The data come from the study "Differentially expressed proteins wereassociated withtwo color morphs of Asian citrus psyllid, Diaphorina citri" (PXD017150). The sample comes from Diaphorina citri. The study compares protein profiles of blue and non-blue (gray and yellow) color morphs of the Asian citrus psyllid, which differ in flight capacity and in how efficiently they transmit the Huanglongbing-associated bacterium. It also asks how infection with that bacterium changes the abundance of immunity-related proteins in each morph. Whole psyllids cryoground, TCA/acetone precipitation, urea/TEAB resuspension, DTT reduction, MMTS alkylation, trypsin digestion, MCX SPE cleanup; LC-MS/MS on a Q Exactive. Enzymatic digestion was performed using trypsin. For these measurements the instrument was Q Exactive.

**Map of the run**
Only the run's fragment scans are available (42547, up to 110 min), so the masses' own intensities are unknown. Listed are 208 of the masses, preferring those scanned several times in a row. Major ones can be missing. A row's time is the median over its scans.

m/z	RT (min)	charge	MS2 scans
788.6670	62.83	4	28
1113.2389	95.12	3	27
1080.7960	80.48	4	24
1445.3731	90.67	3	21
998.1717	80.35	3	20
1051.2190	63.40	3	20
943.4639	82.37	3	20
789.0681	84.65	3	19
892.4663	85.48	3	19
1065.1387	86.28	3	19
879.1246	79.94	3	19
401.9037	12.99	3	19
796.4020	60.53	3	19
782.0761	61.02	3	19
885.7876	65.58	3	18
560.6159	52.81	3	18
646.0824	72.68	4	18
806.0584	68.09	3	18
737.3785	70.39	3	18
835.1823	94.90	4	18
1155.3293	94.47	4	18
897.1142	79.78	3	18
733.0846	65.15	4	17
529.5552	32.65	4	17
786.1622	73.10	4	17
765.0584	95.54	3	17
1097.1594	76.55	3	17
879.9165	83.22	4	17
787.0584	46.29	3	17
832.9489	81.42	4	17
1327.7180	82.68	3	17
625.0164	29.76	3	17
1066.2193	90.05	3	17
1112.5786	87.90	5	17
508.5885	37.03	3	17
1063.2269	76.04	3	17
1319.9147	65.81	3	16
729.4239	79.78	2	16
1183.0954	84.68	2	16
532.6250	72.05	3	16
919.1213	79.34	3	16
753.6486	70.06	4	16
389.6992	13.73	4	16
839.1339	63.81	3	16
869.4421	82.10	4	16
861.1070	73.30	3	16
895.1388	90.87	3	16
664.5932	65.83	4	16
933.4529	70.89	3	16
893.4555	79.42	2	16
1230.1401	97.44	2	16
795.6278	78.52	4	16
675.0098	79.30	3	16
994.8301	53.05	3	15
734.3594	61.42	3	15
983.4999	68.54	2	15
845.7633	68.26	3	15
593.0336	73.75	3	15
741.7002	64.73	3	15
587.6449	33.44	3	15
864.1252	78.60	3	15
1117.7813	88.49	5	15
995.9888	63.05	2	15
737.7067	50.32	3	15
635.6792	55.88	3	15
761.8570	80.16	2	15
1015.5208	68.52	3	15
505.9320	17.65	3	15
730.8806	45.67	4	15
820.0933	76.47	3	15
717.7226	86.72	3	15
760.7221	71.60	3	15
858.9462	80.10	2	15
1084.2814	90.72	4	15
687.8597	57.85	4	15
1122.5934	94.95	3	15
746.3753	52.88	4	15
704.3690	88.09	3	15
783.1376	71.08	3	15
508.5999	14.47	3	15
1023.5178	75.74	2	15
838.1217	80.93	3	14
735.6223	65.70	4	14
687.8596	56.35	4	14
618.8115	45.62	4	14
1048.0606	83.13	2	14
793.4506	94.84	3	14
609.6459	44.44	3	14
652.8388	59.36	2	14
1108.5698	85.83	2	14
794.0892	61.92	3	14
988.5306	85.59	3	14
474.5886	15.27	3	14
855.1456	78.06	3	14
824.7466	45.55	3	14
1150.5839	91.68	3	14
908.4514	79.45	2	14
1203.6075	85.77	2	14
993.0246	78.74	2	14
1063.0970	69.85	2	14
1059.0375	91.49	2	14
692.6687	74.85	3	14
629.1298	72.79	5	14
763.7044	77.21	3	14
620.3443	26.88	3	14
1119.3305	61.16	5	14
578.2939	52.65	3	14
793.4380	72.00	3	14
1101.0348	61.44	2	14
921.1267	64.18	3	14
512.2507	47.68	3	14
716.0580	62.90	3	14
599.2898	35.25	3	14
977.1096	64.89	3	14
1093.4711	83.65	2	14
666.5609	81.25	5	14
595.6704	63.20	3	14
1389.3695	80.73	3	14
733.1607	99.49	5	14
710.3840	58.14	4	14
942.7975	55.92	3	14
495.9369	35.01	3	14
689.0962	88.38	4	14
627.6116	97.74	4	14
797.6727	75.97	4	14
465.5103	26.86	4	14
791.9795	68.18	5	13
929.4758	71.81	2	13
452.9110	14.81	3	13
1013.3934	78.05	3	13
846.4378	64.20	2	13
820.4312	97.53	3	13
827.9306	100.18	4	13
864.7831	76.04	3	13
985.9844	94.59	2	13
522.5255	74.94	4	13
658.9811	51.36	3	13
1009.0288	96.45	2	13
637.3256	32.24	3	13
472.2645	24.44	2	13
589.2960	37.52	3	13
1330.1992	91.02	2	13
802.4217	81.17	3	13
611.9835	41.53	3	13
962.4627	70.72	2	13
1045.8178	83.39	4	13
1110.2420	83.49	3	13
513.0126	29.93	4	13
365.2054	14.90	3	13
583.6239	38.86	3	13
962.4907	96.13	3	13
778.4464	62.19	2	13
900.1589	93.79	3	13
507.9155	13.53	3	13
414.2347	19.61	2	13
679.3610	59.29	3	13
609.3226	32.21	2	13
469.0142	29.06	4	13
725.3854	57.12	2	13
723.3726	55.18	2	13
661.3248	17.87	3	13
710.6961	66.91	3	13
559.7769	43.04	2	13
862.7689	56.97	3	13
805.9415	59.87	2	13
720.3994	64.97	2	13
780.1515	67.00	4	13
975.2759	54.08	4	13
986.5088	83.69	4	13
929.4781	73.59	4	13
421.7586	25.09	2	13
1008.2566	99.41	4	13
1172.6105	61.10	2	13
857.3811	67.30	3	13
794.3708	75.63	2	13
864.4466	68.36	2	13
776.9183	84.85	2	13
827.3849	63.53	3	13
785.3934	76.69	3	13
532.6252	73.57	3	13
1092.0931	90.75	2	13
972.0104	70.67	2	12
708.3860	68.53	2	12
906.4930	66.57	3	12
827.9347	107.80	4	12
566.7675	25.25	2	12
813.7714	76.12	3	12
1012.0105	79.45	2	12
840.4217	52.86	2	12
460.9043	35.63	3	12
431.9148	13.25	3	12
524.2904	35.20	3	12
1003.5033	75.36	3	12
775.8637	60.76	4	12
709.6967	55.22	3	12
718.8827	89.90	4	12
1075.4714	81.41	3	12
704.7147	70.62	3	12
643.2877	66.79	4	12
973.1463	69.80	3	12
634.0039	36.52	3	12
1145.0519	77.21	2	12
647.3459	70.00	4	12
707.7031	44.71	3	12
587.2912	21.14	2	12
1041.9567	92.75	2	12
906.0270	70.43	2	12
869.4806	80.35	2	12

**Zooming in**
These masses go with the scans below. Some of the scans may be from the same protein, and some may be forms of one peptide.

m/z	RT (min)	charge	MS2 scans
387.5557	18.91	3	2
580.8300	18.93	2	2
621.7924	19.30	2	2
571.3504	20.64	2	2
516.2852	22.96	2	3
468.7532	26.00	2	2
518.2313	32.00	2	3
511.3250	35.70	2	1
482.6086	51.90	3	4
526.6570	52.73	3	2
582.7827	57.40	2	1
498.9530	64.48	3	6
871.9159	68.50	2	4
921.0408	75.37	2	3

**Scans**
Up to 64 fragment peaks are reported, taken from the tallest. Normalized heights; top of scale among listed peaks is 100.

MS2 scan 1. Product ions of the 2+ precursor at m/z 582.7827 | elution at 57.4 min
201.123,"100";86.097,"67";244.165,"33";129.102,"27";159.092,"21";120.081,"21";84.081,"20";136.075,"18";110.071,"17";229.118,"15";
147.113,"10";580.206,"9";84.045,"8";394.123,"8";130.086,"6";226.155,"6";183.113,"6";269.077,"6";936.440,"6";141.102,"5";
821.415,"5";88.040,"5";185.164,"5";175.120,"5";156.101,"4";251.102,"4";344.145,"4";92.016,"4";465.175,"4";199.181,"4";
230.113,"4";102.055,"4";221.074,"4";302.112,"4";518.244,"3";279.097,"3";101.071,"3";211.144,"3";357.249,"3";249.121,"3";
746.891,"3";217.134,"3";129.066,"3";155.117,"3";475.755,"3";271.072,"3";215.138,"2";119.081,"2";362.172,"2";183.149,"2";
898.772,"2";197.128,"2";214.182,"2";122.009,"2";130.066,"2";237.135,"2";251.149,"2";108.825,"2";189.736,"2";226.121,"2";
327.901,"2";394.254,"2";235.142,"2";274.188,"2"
Marked peaks: 147.113 is y1 +K, 244.165 is y2 +P, 357.249 is y3 +I, 821.415 is y6 +YDW, 936.440 is y7 +D, 229.118 is b2 +DI, 344.145 is b3 +D, 129.102 is y1-H2O, 130.086 is y1-NH3, 226.155 is y2-H2O, 88.040 is a1, 201.123 is a2, 183.149 is IP-CO internal, 211.144 is IP internal, 251.102 is DY-CO internal, 279.097 is DY internal, 302.112 is DW internal, 394.123 is DYD internal, 465.175 is YDW internal, 580.206 is DYDW internal, 84.081 is imm K-NH3, 86.097 is imm L/I, 136.075 is imm Y, 159.092 is imm W
Plausible peptides:
1) DIDYDWIPK	99%
From: Translocon-associated protein subunit alpha (LOC103508798, A0A3Q0IS52)

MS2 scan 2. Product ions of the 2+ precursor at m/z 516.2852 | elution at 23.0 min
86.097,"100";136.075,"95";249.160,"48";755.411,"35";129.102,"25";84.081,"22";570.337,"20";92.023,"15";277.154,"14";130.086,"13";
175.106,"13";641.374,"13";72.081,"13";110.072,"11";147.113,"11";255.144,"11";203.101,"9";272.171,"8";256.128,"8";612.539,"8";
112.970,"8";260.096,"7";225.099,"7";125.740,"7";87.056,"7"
Marked peaks: 272.171 is y2 +PR, 570.337 is y5 +GLQ, 641.374 is y6 +A, 755.411 is y7 +N, 277.154 is b2 +LY, 255.144 is y2-NH3, 249.160 is a2, 86.097 is imm L/I, 87.056 is imm N, 136.075 is imm Y
Plausible peptides:
1) LYNAGLQPR	99%
From: Fatty acid synthase-like (LOC113472160, A0A3Q0JGL4)

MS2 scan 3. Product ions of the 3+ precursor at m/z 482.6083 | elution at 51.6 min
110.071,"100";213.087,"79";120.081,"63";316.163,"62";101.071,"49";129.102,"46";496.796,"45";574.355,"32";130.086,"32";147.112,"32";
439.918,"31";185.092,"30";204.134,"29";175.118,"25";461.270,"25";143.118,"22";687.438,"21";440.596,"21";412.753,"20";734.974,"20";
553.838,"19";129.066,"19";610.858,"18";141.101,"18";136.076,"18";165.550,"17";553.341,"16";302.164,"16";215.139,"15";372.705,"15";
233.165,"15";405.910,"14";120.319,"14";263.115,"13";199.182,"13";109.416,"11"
Marked peaks: 147.112 is y1 +K, 204.134 is y2 +G, 461.270 is y5 +SGL, 574.355 is y6 +L, 687.438 is y7 +L, 412.753 is y8++ +H, 496.796 is y10++ +PA, 553.341 is y11++ +L, 610.858 is y12++ +D, 439.918 is y13+++ +P, 129.066 is b2 +GA, 129.102 is y1-H2O, 130.086 is y1-NH3, 101.071 is a2, 185.092 is PD-CO internal, 213.087 is PD internal, 110.071 is imm H, 553.838 is y11++ 13C
Plausible peptides:
1) GAPDLPAHLLSGLGK	99%
From: Fatty acid synthase-like (LOC113472160, A0A3Q0JGL4)

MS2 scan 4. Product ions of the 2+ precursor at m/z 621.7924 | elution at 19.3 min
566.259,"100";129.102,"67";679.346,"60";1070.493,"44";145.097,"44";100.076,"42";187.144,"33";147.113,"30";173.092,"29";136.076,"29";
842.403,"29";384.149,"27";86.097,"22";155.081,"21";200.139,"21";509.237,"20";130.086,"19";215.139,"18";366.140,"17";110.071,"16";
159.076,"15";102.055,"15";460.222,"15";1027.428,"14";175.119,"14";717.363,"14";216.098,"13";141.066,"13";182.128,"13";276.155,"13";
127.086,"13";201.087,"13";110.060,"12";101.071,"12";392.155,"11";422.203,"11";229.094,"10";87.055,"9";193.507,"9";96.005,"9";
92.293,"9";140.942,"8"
Marked peaks: 147.113 is y1 +K, 422.203 is y4 +GSM, 509.237 is y5 +S, 566.259 is y6 +G, 679.346 is y7 +I, 842.403 is y8 +Y, 1070.493 is y11 +GGN, 173.092 is b2 +AT, 129.102 is y1-H2O, 130.086 is y1-NH3, 155.081 is b2-H2O, 384.149 is b5-NH3, 145.097 is a2, 141.066 is TG-H2O internal, 159.076 is TG internal, 216.098 is TGG internal, 229.094 is GGN internal, 392.155 is GGNY internal, 86.097 is imm L/I, 87.055 is imm N, 136.076 is imm Y
Plausible peptides:
1) ATGGNYIGSGSMK	99%
From: Proteasome subunit beta (LOC103507970, A0A1S3CZ10)

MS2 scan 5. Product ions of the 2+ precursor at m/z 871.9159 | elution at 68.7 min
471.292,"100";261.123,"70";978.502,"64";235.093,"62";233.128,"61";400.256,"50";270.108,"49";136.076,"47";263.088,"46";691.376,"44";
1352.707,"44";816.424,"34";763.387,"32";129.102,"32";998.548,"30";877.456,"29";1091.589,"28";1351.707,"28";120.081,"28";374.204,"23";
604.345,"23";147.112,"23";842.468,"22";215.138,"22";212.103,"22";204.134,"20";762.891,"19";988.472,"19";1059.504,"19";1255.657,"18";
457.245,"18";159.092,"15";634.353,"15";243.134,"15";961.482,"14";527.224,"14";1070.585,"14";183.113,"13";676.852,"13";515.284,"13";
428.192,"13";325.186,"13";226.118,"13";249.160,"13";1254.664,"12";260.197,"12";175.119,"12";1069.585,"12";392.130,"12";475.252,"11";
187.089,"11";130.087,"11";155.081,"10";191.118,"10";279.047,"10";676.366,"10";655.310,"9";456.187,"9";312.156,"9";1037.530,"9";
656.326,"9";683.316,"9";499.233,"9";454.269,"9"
Marked peaks: 147.112 is y1 +K, 260.197 is y2 +L, 471.292 is y4 +PN, 634.353 is y5 +Y, 691.376 is y6 +G, 877.456 is y7 +W, 978.502 is y8 +T, 1091.589 is y9 +I, 1351.707 is y11 +PY, 263.088 is b2 +IC[+45.9877], 392.130 is b3 +E, 129.102 is y1-H2O, 130.087 is y1-NH3, 454.269 is y4-NH3, 961.482 is y8-NH3, 235.093 is a2, 325.186 is PNL internal, 374.204 is PYI internal, 475.252 is PYIT internal, 136.076 is imm Y, 159.092 is imm W, 1352.707 is y11 13C
Plausible peptides:
1) IC[+45.9877]EPYITWGYPNLK	99%
From: Large ribosomal subunit protein uL30 (Q0PWV5)

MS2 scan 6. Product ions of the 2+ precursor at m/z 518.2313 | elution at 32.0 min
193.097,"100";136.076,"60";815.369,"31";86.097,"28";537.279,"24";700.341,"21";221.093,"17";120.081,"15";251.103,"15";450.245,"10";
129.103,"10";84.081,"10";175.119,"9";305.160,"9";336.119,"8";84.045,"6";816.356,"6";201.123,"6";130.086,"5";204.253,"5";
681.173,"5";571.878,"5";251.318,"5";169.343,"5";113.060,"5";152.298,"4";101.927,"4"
Marked peaks: 175.119 is y1 +R, 450.245 is y4 +GAF, 537.279 is y5 +S, 700.341 is y6 +Y, 815.369 is y7 +D, 221.093 is b2 +GY, 336.119 is b3 +D, 305.160 is y2-NH3, 193.097 is a2, 251.103 is YS internal, 120.081 is imm F, 136.076 is imm Y
Plausible peptides:
1) GYDYSGAFR	99%
From: Fatty acid synthase-like (LOC113472160, A0A3Q0JGL4)

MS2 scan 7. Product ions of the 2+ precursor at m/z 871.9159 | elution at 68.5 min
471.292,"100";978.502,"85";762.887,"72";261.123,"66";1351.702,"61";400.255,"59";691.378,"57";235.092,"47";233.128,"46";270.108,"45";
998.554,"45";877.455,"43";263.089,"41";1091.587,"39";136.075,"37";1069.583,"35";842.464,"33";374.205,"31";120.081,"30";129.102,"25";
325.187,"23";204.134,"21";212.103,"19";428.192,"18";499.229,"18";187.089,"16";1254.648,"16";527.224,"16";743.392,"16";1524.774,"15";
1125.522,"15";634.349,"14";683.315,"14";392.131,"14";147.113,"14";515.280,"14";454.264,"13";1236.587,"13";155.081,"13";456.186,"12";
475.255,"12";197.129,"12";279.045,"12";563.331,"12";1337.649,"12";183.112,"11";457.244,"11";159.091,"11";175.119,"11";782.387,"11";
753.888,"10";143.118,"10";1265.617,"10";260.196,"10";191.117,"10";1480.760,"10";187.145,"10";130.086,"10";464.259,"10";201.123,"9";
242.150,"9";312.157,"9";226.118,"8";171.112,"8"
The same precursor as scan 5 and at about the same time. The peaks in common include scan 5's y2, y4, y5, y6, y7, y8, y9 and y11.
Marked peaks: 147.113 is y1 +K, 260.196 is y2 +L, 471.292 is y4 +PN, 634.349 is y5 +Y, 691.378 is y6 +G, 877.455 is y7 +W, 978.502 is y8 +T, 1091.587 is y9 +I, 1254.648 is y10 +Y, 1351.702 is y11 +P, 263.089 is b2 +IC[+45.9877], 392.131 is b3 +E, 129.102 is y1-H2O, 130.086 is y1-NH3, 454.264 is y4-NH3, 235.092 is a2, 325.187 is PNL internal, 374.205 is PYI internal, 475.255 is PYIT internal, 136.075 is imm Y, 159.091 is imm W
Plausible peptides:
1) IC[+45.9877]EPYITWGYPNLK	99%
From: Large ribosomal subunit protein uL30 (Q0PWV5)

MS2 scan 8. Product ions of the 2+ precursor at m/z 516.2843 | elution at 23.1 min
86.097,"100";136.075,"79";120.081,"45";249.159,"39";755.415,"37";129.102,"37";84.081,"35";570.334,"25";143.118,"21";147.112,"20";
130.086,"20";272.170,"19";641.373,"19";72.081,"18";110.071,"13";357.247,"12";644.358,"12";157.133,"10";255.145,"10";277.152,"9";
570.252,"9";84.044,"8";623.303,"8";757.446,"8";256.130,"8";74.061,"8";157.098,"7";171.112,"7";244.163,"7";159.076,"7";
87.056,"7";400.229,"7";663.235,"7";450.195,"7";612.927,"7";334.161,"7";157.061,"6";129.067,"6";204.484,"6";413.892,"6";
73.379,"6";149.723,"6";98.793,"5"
The same precursor as scan 2 and at about the same time. Recurring here: that scan's b2, y2, y5, y6 and y7.
Marked peaks: 272.170 is y2 +PR, 400.229 is y3 +Q, 570.334 is y5 +GL, 641.373 is y6 +A, 755.415 is y7 +N, 277.152 is b2 +LY, 255.145 is y2-NH3, 249.159 is a2, 129.067 is AG internal, 143.118 is GL-CO internal, 171.112 is GL internal, 84.044 is imm Q-NH3, 86.097 is imm L/I, 87.056 is imm N, 136.075 is imm Y
Plausible peptides:
1) LYNAGLQPR	99%
From: Fatty acid synthase-like (LOC113472160, A0A3Q0JGL4)

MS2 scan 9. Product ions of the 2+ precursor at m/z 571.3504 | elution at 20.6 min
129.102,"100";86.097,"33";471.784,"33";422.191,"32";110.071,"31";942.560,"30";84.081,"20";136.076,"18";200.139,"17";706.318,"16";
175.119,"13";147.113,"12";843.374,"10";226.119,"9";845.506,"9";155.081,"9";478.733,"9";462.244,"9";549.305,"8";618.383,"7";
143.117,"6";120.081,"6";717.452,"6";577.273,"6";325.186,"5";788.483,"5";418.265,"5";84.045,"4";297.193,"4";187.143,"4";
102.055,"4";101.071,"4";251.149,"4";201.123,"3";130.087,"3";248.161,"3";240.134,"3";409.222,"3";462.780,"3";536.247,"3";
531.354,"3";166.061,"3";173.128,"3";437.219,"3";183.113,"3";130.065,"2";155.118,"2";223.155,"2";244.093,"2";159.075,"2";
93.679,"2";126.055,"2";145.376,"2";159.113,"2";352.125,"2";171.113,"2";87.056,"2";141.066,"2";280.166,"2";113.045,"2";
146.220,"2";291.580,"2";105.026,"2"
Marked peaks: 147.113 is y1 +K, 248.161 is y2 +T, 418.265 is y4 +GL, 531.354 is y5 +I, 618.383 is y6 +S, 717.452 is y7 +V, 788.483 is y8 +A, 845.506 is y9 +G, 942.560 is y10 +P, 471.784 is y10++, 200.139 is b2 +AK, 297.193 is b3 +P, 129.102 is y1-H2O, 130.087 is y1-NH3, 462.780 is y10-H2O++, 183.113 is b2-NH3, 280.166 is b3-NH3, 226.119 is PGA internal, 325.186 is PGAV internal, 84.081 is imm K-NH3, 86.097 is imm L/I
Plausible peptides:
1) AKPGAVSIGLTK	99%
From: Fatty acid synthase-like (LOC113472160, A0A3Q0JGL4)
Another precursor seems to contribute: ADIHEDWTR (2+, m/z 571.76): 175.119 is y1, 462.244 is y3, 577.273 is y4, 706.318 is y5, 843.374 is y6

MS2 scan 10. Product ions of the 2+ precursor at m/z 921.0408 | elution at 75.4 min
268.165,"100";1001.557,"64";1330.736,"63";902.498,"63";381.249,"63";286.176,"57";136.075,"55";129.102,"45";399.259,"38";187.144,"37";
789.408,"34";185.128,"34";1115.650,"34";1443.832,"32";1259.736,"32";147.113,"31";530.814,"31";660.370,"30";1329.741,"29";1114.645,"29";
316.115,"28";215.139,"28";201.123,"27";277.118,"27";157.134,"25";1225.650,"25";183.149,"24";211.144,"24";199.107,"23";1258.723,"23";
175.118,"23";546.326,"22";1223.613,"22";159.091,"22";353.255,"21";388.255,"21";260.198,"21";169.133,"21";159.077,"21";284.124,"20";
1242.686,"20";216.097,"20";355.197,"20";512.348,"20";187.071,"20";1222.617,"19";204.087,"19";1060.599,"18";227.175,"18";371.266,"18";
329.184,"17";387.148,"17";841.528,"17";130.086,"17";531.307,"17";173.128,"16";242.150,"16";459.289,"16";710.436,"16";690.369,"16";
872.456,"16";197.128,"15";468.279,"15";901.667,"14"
Marked peaks: 147.113 is y1 +K, 260.198 is y2 +L, 388.255 is y4 +GA, 459.289 is y5 +A, 546.326 is y6 +S, 660.370 is y7 +N, 789.408 is y8 +E, 902.498 is y9 +L, 1001.557 is y10 +V, 1114.645 is y11 +L, 1242.686 is y12 +Q, 1329.741 is y13 +S, 185.128 is b2 +AL, 286.176 is b3 +T, 399.259 is b4 +I, 512.348 is b5 +L, 129.102 is y1-H2O, 130.086 is y1-NH3, 268.165 is b3-H2O, 381.249 is b4-H2O, 157.134 is a2, 371.266 is a4, 159.077 is SA internal, 173.128 is LS-CO internal, 187.144 is LT-CO internal, 197.128 is LT-H2O internal, 201.123 is LS internal, 215.139 is LT internal, 216.097 is SQ internal, 227.175 is IL internal, 242.150 is QL internal, 329.184 is LSQ internal, 1115.650 is y11 13C
Plausible peptides:
1) ALTILSQLVLENSAGALK	99%
From: Fatty acid synthase-like (LOC113472160, A0A3Q0JGL4)

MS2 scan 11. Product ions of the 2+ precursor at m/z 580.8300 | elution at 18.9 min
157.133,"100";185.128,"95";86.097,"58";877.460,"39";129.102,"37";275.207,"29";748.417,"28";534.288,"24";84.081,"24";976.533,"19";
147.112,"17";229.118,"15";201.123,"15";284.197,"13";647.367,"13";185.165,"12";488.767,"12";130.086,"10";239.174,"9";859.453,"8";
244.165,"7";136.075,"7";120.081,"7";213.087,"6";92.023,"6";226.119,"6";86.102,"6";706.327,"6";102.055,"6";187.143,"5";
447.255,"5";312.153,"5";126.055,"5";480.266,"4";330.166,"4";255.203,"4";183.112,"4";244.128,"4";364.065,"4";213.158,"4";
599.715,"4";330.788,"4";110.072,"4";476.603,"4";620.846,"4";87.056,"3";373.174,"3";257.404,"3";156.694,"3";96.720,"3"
Marked peaks: 147.112 is y1 +K, 275.207 is y2 +K, 447.255 is y4 +GD, 534.288 is y5 +S, 647.367 is y6 +L, 748.417 is y7 +T, 877.460 is y8 +E, 976.533 is y9 +V, 488.767 is y9++, 185.128 is b2 +AL, 284.197 is b3 +V, 129.102 is y1-H2O, 130.086 is y1-NH3, 859.453 is y8-H2O, 157.133 is a2, 183.112 is LS-H2O internal, 185.165 is LV-CO internal, 201.123 is LS internal, 213.158 is LV internal, 229.118 is VE internal, 244.128 is DK internal, 312.153 is VET-H2O internal, 330.166 is VET internal, 373.174 is LSGD internal, 84.081 is imm K-NH3, 86.097 is imm L/I, 102.055 is imm E
Plausible peptides:
1) ALVETLSGDKK	99%
From: Fatty acid synthase-like (LOC113472160, A0A3Q0JGL4)

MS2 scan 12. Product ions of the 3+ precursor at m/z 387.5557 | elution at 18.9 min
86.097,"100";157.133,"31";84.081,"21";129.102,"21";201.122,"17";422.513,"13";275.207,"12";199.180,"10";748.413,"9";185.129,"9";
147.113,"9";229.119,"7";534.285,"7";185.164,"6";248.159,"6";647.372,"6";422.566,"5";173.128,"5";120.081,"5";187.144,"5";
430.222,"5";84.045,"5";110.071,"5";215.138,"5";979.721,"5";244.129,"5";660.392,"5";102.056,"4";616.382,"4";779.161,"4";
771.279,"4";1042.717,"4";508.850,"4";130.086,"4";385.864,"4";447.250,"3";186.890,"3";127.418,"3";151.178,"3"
Same neutral mass as scan 11, in a different charge state and at about the same time. Shared peaks include scan 11's b2, y1, y2, y4, y5, y6 and y7.
Marked peaks: 147.113 is y1 +K, 275.207 is y2 +K, 447.250 is y4 +GD, 534.285 is y5 +S, 647.372 is y6 +L, 748.413 is y7 +T, 185.129 is b2 +AL, 129.102 is y1-H2O, 130.086 is y1-NH3, 430.222 is y4-NH3, 157.133 is a2, 173.128 is LS-CO internal, 187.144 is TL-CO internal, 201.122 is LS internal, 215.138 is TL internal, 229.119 is VE internal, 244.129 is DK internal, 84.045 is imm E-H2O, 84.081 is imm K-NH3, 86.097 is imm L/I, 102.056 is imm E
Plausible peptides:
1) ALVETLSGDKK	99%
From: Fatty acid synthase-like (LOC113472160, A0A3Q0JGL4)

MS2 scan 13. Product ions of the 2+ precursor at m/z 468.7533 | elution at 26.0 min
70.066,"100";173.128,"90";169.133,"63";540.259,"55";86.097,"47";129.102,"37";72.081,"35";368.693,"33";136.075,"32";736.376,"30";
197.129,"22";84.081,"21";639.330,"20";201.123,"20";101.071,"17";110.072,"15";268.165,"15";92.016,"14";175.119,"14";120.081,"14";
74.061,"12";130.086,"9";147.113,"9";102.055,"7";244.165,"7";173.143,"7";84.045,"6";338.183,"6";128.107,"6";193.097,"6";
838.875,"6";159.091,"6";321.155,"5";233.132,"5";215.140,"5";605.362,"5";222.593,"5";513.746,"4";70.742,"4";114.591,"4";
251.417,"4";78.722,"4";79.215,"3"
Marked peaks: 175.119 is y1 +R, 338.183 is y2 +Y, 540.259 is y4 +AM, 639.330 is y5 +V, 736.376 is y6 +P, 368.693 is y6++, 201.123 is b2 +TV, 321.155 is y2-NH3, 74.061 is a1, 173.128 is a2, 169.133 is VP-CO internal, 197.129 is VP internal, 268.165 is PVA internal, 70.066 is imm P, 72.081 is imm V, 136.075 is imm Y
Plausible peptides:
1) TVPVAMYR	99%
From: Fatty acid synthase-like (LOC113472160, A0A3Q0JGL4)

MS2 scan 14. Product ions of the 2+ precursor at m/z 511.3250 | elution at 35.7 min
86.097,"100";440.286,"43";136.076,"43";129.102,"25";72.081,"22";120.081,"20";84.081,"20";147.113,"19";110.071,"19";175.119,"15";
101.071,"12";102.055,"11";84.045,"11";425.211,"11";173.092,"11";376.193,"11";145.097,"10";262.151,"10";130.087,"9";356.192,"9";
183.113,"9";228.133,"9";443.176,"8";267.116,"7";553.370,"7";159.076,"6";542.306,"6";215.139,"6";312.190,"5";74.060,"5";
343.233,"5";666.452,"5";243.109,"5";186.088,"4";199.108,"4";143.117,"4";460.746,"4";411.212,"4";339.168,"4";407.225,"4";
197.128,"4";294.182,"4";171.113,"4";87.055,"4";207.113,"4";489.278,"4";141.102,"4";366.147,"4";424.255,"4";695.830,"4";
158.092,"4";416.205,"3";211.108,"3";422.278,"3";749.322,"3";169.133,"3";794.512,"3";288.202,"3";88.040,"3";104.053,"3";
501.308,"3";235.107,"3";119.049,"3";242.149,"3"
Marked peaks: 147.113 is y1 +K, 343.233 is y3 +PV, 440.286 is y4 +P, 553.370 is y5 +L, 666.452 is y6 +L, 794.512 is y7 +Q, 228.133 is b2 +LN, 356.192 is b3 +Q, 129.102 is y1-H2O, 130.087 is y1-NH3, 422.278 is y4-H2O, 211.108 is b2-NH3, 339.168 is b3-NH3, 294.182 is PPV internal, 72.081 is imm V, 84.045 is imm Q-NH3, 84.081 is imm K-NH3, 86.097 is imm L/I, 87.055 is imm N, 101.071 is imm Q
Plausible peptides:
1) LNQLLPPVK	99%
From: Fatty acid synthase-like (LOC113472160, A0A3Q0JGL4)

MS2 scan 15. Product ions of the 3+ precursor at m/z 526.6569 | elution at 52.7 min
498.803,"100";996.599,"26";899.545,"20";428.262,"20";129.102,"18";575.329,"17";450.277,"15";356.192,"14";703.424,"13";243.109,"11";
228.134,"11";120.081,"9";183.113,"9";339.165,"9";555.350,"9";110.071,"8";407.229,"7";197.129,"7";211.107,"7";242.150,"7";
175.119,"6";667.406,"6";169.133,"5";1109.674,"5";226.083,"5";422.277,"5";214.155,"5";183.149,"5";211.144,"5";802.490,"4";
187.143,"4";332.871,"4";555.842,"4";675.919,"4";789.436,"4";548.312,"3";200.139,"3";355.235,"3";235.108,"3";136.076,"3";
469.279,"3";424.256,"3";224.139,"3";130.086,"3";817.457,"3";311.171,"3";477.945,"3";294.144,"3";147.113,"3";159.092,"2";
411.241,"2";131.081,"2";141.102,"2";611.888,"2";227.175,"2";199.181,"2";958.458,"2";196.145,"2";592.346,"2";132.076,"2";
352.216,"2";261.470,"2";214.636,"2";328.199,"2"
Against scan 14, this peptide measures about 556.31 Da heavier. The peaks in common include scan 14's b2 and b3. Moved by the same mass: scan 14's y1 to 703.424 (y6 here), y3 to 899.545 (y8 here), y4 to 996.599 (y9 here), y5 to 1109.674 (y10 here).
Marked peaks: 175.119 is y1 +R, 428.262 is y4 +PVG, 214.636 is y4++, 575.329 is y5 +F, 703.424 is y6 +K, 352.216 is y6++, 802.490 is y7 +V, 899.545 is y8 +P, 450.277 is y8++, 996.599 is y9 +P, 498.803 is y9++, 1109.674 is y10 +L, 555.350 is y10++, 611.888 is y11++ +L, 675.919 is y12++ +Q, 228.134 is b2 +LN, 356.192 is b3 +Q, 469.279 is b4 +L, 667.406 is y12-NH3++, 211.107 is b2-NH3, 339.165 is b3-NH3, 200.139 is a2, 328.199 is a3, 169.133 is PV-CO internal, 183.149 is LP-CO internal, 197.129 is PV internal, 199.181 is LL-CO internal, 211.144 is LP internal, 214.155 is QL-CO internal, 227.175 is LL internal, 242.150 is QL internal, 243.109 is NQ internal, 355.235 is QLL internal, 422.277 is PPVK internal, 120.081 is imm F
Plausible peptides:
1) LNQLLPPVKFPVGR	99%
From: Fatty acid synthase-like (LOC113472160, A0A3Q0JGL4)

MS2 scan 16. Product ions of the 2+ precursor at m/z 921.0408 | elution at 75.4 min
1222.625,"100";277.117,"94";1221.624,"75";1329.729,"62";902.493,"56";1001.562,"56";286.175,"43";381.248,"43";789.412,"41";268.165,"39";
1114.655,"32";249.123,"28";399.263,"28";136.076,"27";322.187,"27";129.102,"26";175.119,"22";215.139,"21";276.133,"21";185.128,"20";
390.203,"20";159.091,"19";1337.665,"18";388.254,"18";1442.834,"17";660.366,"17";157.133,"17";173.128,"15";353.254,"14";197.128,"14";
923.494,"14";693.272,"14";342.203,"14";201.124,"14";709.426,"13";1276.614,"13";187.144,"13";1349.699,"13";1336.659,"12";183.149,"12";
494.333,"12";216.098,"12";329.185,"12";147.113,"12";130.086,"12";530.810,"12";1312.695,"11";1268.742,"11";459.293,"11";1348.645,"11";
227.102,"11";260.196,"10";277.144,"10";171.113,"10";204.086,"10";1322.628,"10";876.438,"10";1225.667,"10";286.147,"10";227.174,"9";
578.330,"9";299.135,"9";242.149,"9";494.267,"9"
The same precursor as scan 10 and at about the same time. Shared peaks include that scan's y4, y5, y7, y8, y9, y10, y11 and y13.
Marked peaks: 147.113 is y1 +K, 260.196 is y2 +L, 388.254 is y4 +GA, 459.293 is y5 +A, 660.366 is y7 +NS, 789.412 is y8 +E, 902.493 is y9 +L, 1001.562 is y10 +V, 1114.655 is y11 +L, 1329.729 is y13 +SQ, 1442.834 is y14 +L, 185.128 is b2 +AL, 286.175 is b3 +T, 399.263 is b4 +I, 129.102 is y1-H2O, 130.086 is y1-NH3, 1225.667 is y12-NH3, 1312.695 is y13-NH3, 268.165 is b3-H2O, 381.248 is b4-H2O, 494.333 is b5-H2O, 709.426 is b7-H2O, 157.133 is a2, 173.128 is LS-CO internal, 187.144 is LT-CO internal, 197.128 is LT-H2O internal, 201.124 is LS internal, 215.139 is LT internal, 216.098 is SQ internal, 227.174 is IL internal, 242.149 is QL internal, 342.203 is VLE internal
Plausible peptides:
1) ALTILSQLVLENSAGALK	99%
From: Fatty acid synthase-like (LOC113472160, A0A3Q0JGL4)
Another precursor seems to contribute: FEILDPNSPYEIFVR (2+, m/z 919.97): 175.119 is y1, 277.117 is b2, 390.203 is b3, 923.494 is y7, 1221.624 is y10, 1336.659 is y11

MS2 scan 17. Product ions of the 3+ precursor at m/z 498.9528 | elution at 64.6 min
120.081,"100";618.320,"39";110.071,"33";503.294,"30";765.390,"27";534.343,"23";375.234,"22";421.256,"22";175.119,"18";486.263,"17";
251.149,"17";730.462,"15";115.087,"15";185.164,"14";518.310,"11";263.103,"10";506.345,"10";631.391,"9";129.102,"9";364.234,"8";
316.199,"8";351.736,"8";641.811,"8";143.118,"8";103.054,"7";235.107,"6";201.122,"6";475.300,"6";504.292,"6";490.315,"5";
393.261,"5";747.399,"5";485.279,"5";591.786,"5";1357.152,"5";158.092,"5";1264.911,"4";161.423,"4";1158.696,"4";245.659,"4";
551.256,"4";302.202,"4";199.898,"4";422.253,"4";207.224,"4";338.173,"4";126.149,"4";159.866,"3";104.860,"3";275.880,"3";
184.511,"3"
Marked peaks: 175.119 is y1 +R, 375.234 is y3 +SI, 503.294 is y4 +Q, 618.320 is y5 +D, 765.390 is y6 +F, 421.256 is b4, 534.343 is b5 +I, 631.391 is b6 +P, 316.199 is b6++, 730.462 is b7 +V, 158.092 is y1-NH3, 485.279 is y4-H2O, 486.263 is y4-NH3, 143.118 is a2, 393.261 is a4, 506.345 is a5, 201.122 is SI internal, 235.107 is FD-CO internal, 251.149 is LH internal, 263.103 is FD internal, 364.234 is LLH internal, 110.071 is imm H, 120.081 is imm F
Plausible peptides:
1) GLLHIPVFDQSIR	99%
From: Fatty acid synthase-like (LOC113472160, A0A3Q0JGL4)

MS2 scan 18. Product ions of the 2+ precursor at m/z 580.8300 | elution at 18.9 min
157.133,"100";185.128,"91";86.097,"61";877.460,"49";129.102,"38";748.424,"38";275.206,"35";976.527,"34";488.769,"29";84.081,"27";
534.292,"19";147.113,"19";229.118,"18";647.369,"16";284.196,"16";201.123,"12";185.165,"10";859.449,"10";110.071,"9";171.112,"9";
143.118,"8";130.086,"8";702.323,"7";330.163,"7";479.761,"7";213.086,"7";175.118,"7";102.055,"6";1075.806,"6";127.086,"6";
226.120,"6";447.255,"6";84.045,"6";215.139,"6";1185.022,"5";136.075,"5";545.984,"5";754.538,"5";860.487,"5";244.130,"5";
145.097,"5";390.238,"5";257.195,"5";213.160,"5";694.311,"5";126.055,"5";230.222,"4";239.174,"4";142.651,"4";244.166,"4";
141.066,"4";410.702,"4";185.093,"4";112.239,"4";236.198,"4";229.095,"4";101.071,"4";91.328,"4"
Same precursor as scan 11 and at about the same time. Shared peaks include that scan's y2, y4, y5, y6, y7, y8, y9 and y9++.
Marked peaks: 147.113 is y1 +K, 275.206 is y2 +K, 390.238 is y3 +D, 447.255 is y4 +G, 534.292 is y5 +S, 647.369 is y6 +L, 748.424 is y7 +T, 877.460 is y8 +E, 976.527 is y9 +V, 488.769 is y9++, 185.128 is b2 +AL, 284.196 is b3 +V, 129.102 is y1-H2O, 130.086 is y1-NH3, 257.195 is y2-H2O, 859.449 is y8-H2O, 479.761 is y9-H2O++, 157.133 is a2, 185.165 is LV-CO internal, 201.123 is LS internal, 213.160 is LV internal, 215.139 is TL internal, 229.118 is VE internal, 244.130 is DK internal, 330.163 is VET internal, 84.045 is imm E-H2O, 84.081 is imm K-NH3, 86.097 is imm L/I, 102.055 is imm E
Plausible peptides:
1) ALVETLSGDKK	99%
From: Fatty acid synthase-like (LOC113472160, A0A3Q0JGL4)

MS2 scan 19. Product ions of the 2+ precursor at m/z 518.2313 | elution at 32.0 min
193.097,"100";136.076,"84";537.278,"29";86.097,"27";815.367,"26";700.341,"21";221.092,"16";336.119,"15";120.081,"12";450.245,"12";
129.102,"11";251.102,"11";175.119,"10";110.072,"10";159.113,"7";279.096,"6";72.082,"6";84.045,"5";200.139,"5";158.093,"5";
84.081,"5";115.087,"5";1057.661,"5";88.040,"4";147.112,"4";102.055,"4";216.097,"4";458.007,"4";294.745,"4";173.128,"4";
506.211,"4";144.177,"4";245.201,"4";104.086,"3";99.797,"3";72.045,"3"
The same precursor as scan 6 and at about the same time. The peaks in common include scan 6's b2, b3, y1, y4, y5, y6 and y7.
Marked peaks: 175.119 is y1 +R, 450.245 is y4 +GAF, 537.278 is y5 +S, 700.341 is y6 +Y, 815.367 is y7 +D, 221.092 is b2 +GY, 336.119 is b3 +D, 158.093 is y1-NH3, 193.097 is a2, 216.097 is SGA internal, 251.102 is YS internal, 279.096 is YD internal, 88.040 is imm D, 120.081 is imm F, 136.076 is imm Y
Plausible peptides:
1) GYDYSGAFR	99%
From: Fatty acid synthase-like (LOC113472160, A0A3Q0JGL4)

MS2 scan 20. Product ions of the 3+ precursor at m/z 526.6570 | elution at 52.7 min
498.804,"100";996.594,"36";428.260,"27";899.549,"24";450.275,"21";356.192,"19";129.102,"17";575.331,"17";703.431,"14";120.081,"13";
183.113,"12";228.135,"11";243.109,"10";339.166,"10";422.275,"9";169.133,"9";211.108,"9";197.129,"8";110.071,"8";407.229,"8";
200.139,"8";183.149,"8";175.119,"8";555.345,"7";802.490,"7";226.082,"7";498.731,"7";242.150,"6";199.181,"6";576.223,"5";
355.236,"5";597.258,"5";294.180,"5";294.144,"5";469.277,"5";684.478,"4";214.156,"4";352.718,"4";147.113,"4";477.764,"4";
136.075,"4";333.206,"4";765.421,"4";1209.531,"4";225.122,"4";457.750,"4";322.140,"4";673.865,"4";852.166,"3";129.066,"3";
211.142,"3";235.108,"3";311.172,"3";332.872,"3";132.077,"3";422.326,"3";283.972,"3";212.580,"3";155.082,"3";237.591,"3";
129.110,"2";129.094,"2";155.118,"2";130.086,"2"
Same precursor as scan 15 and at about the same time. Shared peaks include scan 15's y5, y6, y7, y8, y8++, y9, y9++ and y10++.
Marked peaks: 175.119 is y1 +R, 428.260 is y4 +PVG, 575.331 is y5 +F, 703.431 is y6 +K, 802.490 is y7 +V, 899.549 is y8 +P, 450.275 is y8++, 996.594 is y9 +P, 498.804 is y9++, 555.345 is y10++ +L, 228.135 is b2 +LN, 356.192 is b3 +Q, 469.277 is b4 +L, 211.108 is b2-NH3, 339.166 is b3-NH3, 200.139 is a2, 169.133 is PV-CO internal, 183.149 is LP-CO internal, 197.129 is PV internal, 211.142 is LP internal, 214.156 is QL-CO internal, 242.150 is QL internal, 243.109 is NQ internal, 294.180 is PPV internal, 355.236 is QLL internal, 422.275 is PPVK internal, 120.081 is imm F
Plausible peptides:
1) LNQLLPPVKFPVGR	99%
From: Fatty acid synthase-like (LOC113472160, A0A3Q0JGL4)

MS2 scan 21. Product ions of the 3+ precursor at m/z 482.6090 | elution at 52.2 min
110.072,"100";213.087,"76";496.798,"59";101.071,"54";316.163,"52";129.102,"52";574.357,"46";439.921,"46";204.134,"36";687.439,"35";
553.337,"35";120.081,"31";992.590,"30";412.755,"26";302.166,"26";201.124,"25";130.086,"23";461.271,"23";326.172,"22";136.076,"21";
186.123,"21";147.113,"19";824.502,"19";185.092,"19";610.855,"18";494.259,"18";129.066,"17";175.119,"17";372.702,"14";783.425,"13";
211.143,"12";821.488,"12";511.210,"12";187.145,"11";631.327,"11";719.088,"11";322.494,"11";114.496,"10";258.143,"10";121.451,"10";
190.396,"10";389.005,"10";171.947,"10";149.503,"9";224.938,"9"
Same precursor as scan 3. The peaks in common include scan 3's y5, y6, y7, y8++, y10++, y11++, y12++ and y13+++.
Marked peaks: 147.113 is y1 +K, 204.134 is y2 +G, 461.271 is y5 +SGL, 574.357 is y6 +L, 687.439 is y7 +L, 824.502 is y8 +H, 412.755 is y8++, 992.590 is y10 +PA, 496.798 is y10++, 553.337 is y11++ +L, 610.855 is y12++ +D, 439.921 is y13+++ +P, 129.066 is b2 +GA, 129.102 is y1-H2O, 130.086 is y1-NH3, 186.123 is y2-H2O, 101.071 is a2, 185.092 is PD-CO internal, 201.124 is LS internal, 211.143 is LP internal, 213.087 is PD internal, 258.143 is LSG internal, 326.172 is PDL internal, 494.259 is PDLPA internal, 110.072 is imm H
Plausible peptides:
1) GAPDLPAHLLSGLGK	99%
From: Fatty acid synthase-like (LOC113472160, A0A3Q0JGL4)

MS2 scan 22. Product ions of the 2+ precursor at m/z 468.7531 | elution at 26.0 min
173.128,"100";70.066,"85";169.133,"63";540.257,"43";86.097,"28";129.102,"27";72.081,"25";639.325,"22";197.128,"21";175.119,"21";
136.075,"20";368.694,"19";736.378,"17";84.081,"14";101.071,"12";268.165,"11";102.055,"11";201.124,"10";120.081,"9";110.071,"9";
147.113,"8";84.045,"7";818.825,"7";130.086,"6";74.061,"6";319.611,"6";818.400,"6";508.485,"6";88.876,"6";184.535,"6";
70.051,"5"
The same precursor as scan 13 and at about the same time. Recurring here: that scan's b2, y1, y4, y5, y6 and y6++.
Marked peaks: 175.119 is y1 +R, 540.257 is y4 +AMY, 639.325 is y5 +V, 736.378 is y6 +P, 368.694 is y6++, 201.124 is b2 +TV, 74.061 is a1, 173.128 is a2, 169.133 is VP-CO internal, 197.128 is VP internal, 268.165 is PVA internal, 70.066 is imm P, 72.081 is imm V, 136.075 is imm Y
Plausible peptides:
1) TVPVAMYR	99%
From: Fatty acid synthase-like (LOC113472160, A0A3Q0JGL4)

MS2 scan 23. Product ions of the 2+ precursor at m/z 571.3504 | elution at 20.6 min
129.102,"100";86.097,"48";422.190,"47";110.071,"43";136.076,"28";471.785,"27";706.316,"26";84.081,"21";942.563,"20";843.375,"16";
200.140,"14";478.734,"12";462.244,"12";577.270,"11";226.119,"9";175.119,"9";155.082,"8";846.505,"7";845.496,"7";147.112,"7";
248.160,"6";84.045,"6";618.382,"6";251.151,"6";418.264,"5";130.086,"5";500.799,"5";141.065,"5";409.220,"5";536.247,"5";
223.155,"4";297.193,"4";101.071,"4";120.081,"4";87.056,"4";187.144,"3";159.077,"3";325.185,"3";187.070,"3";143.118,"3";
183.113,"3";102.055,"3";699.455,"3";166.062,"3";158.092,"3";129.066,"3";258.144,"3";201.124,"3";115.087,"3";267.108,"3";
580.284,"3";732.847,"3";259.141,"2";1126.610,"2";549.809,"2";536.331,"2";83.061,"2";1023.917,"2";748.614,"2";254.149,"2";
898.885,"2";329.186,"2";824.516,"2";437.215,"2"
The same precursor as scan 9 and at about the same time. The peaks in common include scan 9's b3, y1, y2, y4, y6, y9, y10 and y10++.
Marked peaks: 147.112 is y1 +K, 248.160 is y2 +T, 418.264 is y4 +GL, 618.382 is y6 +SI, 845.496 is y9 +GAV, 942.563 is y10 +P, 471.785 is y10++, 200.140 is b2 +AK, 297.193 is b3 +P, 129.102 is y1-H2O, 130.086 is y1-NH3, 183.113 is b2-NH3, 254.149 is b6-NH3++, 226.119 is PGA internal, 258.144 is AVS internal, 325.185 is PGAV internal, 84.081 is imm K-NH3, 86.097 is imm L/I, 846.505 is y9 13C
Plausible peptides:
1) AKPGAVSIGLTK	99%
From: Fatty acid synthase-like (LOC113472160, A0A3Q0JGL4)
Another precursor seems to contribute: ADIHEDWTR (2+, m/z 571.76): 175.119 is y1, 187.070 is b2, 437.215 is b4, 462.244 is y3, 577.270 is y4, 706.316 is y5, 843.375 is y6

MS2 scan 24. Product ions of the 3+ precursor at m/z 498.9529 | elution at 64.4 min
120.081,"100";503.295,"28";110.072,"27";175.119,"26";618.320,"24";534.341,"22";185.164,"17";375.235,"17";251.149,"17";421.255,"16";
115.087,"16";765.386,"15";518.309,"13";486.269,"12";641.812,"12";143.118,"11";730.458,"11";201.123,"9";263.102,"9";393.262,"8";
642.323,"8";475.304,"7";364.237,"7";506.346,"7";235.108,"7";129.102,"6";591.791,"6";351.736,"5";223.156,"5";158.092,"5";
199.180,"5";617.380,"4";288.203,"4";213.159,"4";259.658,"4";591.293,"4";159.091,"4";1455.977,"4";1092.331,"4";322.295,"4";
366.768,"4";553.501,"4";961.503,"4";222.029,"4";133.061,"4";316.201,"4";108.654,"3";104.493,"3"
Same precursor as scan 17 and at about the same time. Recurring here: scan 17's b5, b6++, b7, y1, y3, y4, y5 and y6.
Marked peaks: 175.119 is y1 +R, 288.203 is y2 +I, 375.235 is y3 +S, 503.295 is y4 +Q, 618.320 is y5 +D, 765.386 is y6 +F, 961.503 is y8 +PV, 421.255 is b4, 534.341 is b5 +I, 316.201 is b6++ +P, 730.458 is b7 +V, 158.092 is y1-NH3, 486.269 is y4-NH3, 143.118 is a2, 393.262 is a4, 506.346 is a5, 201.123 is SI internal, 223.156 is LH-CO internal, 235.108 is FD-CO internal, 251.149 is LH internal, 263.102 is FD internal, 364.237 is LLH internal, 110.072 is imm H, 120.081 is imm F
Plausible peptides:
1) GLLHIPVFDQSIR	99%
From: Fatty acid synthase-like (LOC113472160, A0A3Q0JGL4)

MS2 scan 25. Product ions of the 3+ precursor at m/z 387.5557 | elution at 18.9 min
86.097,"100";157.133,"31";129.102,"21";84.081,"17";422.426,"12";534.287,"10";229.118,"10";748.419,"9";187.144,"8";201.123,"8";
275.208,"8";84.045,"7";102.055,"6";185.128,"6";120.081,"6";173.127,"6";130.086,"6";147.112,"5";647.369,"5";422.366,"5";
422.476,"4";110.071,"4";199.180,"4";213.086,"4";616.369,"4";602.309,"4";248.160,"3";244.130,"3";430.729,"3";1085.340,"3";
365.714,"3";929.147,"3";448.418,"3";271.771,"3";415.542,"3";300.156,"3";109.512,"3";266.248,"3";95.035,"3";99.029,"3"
The same precursor as scan 12 and at about the same time. Shared peaks include scan 12's b2, y1, y2, y5, y6 and y7.
Marked peaks: 147.112 is y1 +K, 275.208 is y2 +K, 534.287 is y5 +SGD, 647.369 is y6 +L, 748.419 is y7 +T, 185.128 is b2 +AL, 129.102 is y1-H2O, 130.086 is y1-NH3, 157.133 is a2, 173.127 is LS-CO internal, 201.123 is LS internal, 229.118 is VE internal, 244.130 is DK internal, 84.045 is imm E-H2O, 84.081 is imm K-NH3, 86.097 is imm L/I, 102.055 is imm E
Plausible peptides:
1) ALVETLSGDKK	99%
From: Fatty acid synthase-like (LOC113472160, A0A3Q0JGL4)

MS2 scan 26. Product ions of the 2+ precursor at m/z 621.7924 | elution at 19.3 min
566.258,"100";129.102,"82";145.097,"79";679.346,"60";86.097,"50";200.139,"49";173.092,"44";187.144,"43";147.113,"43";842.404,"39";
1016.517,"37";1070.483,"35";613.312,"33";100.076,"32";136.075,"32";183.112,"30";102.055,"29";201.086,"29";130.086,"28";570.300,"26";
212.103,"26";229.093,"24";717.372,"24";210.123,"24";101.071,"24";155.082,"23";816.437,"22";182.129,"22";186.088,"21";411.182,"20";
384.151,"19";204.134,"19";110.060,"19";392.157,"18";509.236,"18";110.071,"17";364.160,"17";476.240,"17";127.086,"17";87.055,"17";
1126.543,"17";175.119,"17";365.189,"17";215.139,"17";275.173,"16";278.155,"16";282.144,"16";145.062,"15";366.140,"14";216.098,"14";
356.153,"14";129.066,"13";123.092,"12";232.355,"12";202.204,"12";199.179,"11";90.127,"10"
The same precursor as scan 4 and at about the same time. Shared peaks include that scan's b2, y1, y5, y6, y7, y8 and y11.
Marked peaks: 147.113 is y1 +K, 278.155 is y2 +M, 365.189 is y3 +S, 509.236 is y5 +SG, 566.258 is y6 +G, 679.346 is y7 +I, 842.404 is y8 +Y, 1070.483 is y11 +GGN, 173.092 is b2 +AT, 129.102 is y1-H2O, 130.086 is y1-NH3, 155.082 is b2-H2O, 212.103 is b3-H2O, 384.151 is b5-NH3, 145.097 is a2, 145.062 is GS internal, 216.098 is TGG internal, 229.093 is GGN internal, 392.157 is GGNY internal, 86.097 is imm L/I, 87.055 is imm N, 136.075 is imm Y
Plausible peptides:
1) ATGGNYIGSGSMK	99%
From: Proteasome subunit beta (LOC103507970, A0A1S3CZ10)

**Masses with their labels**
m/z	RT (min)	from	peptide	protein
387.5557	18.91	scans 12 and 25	ALVETLSGDKK	Fatty acid synthase-like (A0A3Q0JGL4)
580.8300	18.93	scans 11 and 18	ALVETLSGDKK	Fatty acid synthase-like (A0A3Q0JGL4)
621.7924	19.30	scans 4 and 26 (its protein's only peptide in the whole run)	ATGGNYIGSGSMK	Proteasome subunit beta (A0A1S3CZ10) (rests on one peptide)
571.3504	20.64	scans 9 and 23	AKPGAVSIGLTK	Fatty acid synthase-like (A0A3Q0JGL4)
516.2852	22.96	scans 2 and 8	LYNAGLQPR	Fatty acid synthase-like (A0A3Q0JGL4)
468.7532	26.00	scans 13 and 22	TVPVAMYR	Fatty acid synthase-like (A0A3Q0JGL4)
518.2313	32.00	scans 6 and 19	GYDYSGAFR	Fatty acid synthase-like (A0A3Q0JGL4)
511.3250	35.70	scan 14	LNQLLPPVK	Fatty acid synthase-like (A0A3Q0JGL4)
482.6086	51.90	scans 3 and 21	GAPDLPAHLLSGLGK	Fatty acid synthase-like (A0A3Q0JGL4)
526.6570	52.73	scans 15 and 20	LNQLLPPVKFPVGR	Fatty acid synthase-like (A0A3Q0JGL4)
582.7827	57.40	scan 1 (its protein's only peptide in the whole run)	DIDYDWIPK	Translocon-associated protein subunit alpha (A0A3Q0IS52) (rests on one peptide)
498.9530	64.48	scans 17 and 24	GLLHIPVFDQSIR	Fatty acid synthase-like (A0A3Q0JGL4)
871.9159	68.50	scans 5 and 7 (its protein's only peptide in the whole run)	IC[+45.9877]EPYITWGYPNLK	Large ribosomal subunit protein uL30 (Q0PWV5) (rests on one peptide)
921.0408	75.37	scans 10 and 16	ALTILSQLVLENSAGALK	Fatty acid synthase-like (A0A3Q0JGL4)

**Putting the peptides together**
- Scans 2, 3, 6, 8, 9, 10, 11, 12, 13, 14, 15, 16, 17, 18, 19, 20, 21, 22, 23, 24 and 25: 10 peptides of Fatty acid synthase-like (LOC113472160, A0A3Q0JGL4). These scans cover residues 80-92, 353-364, 366-403, 595-603, 661-679 and 929-946 of its 1010 residues.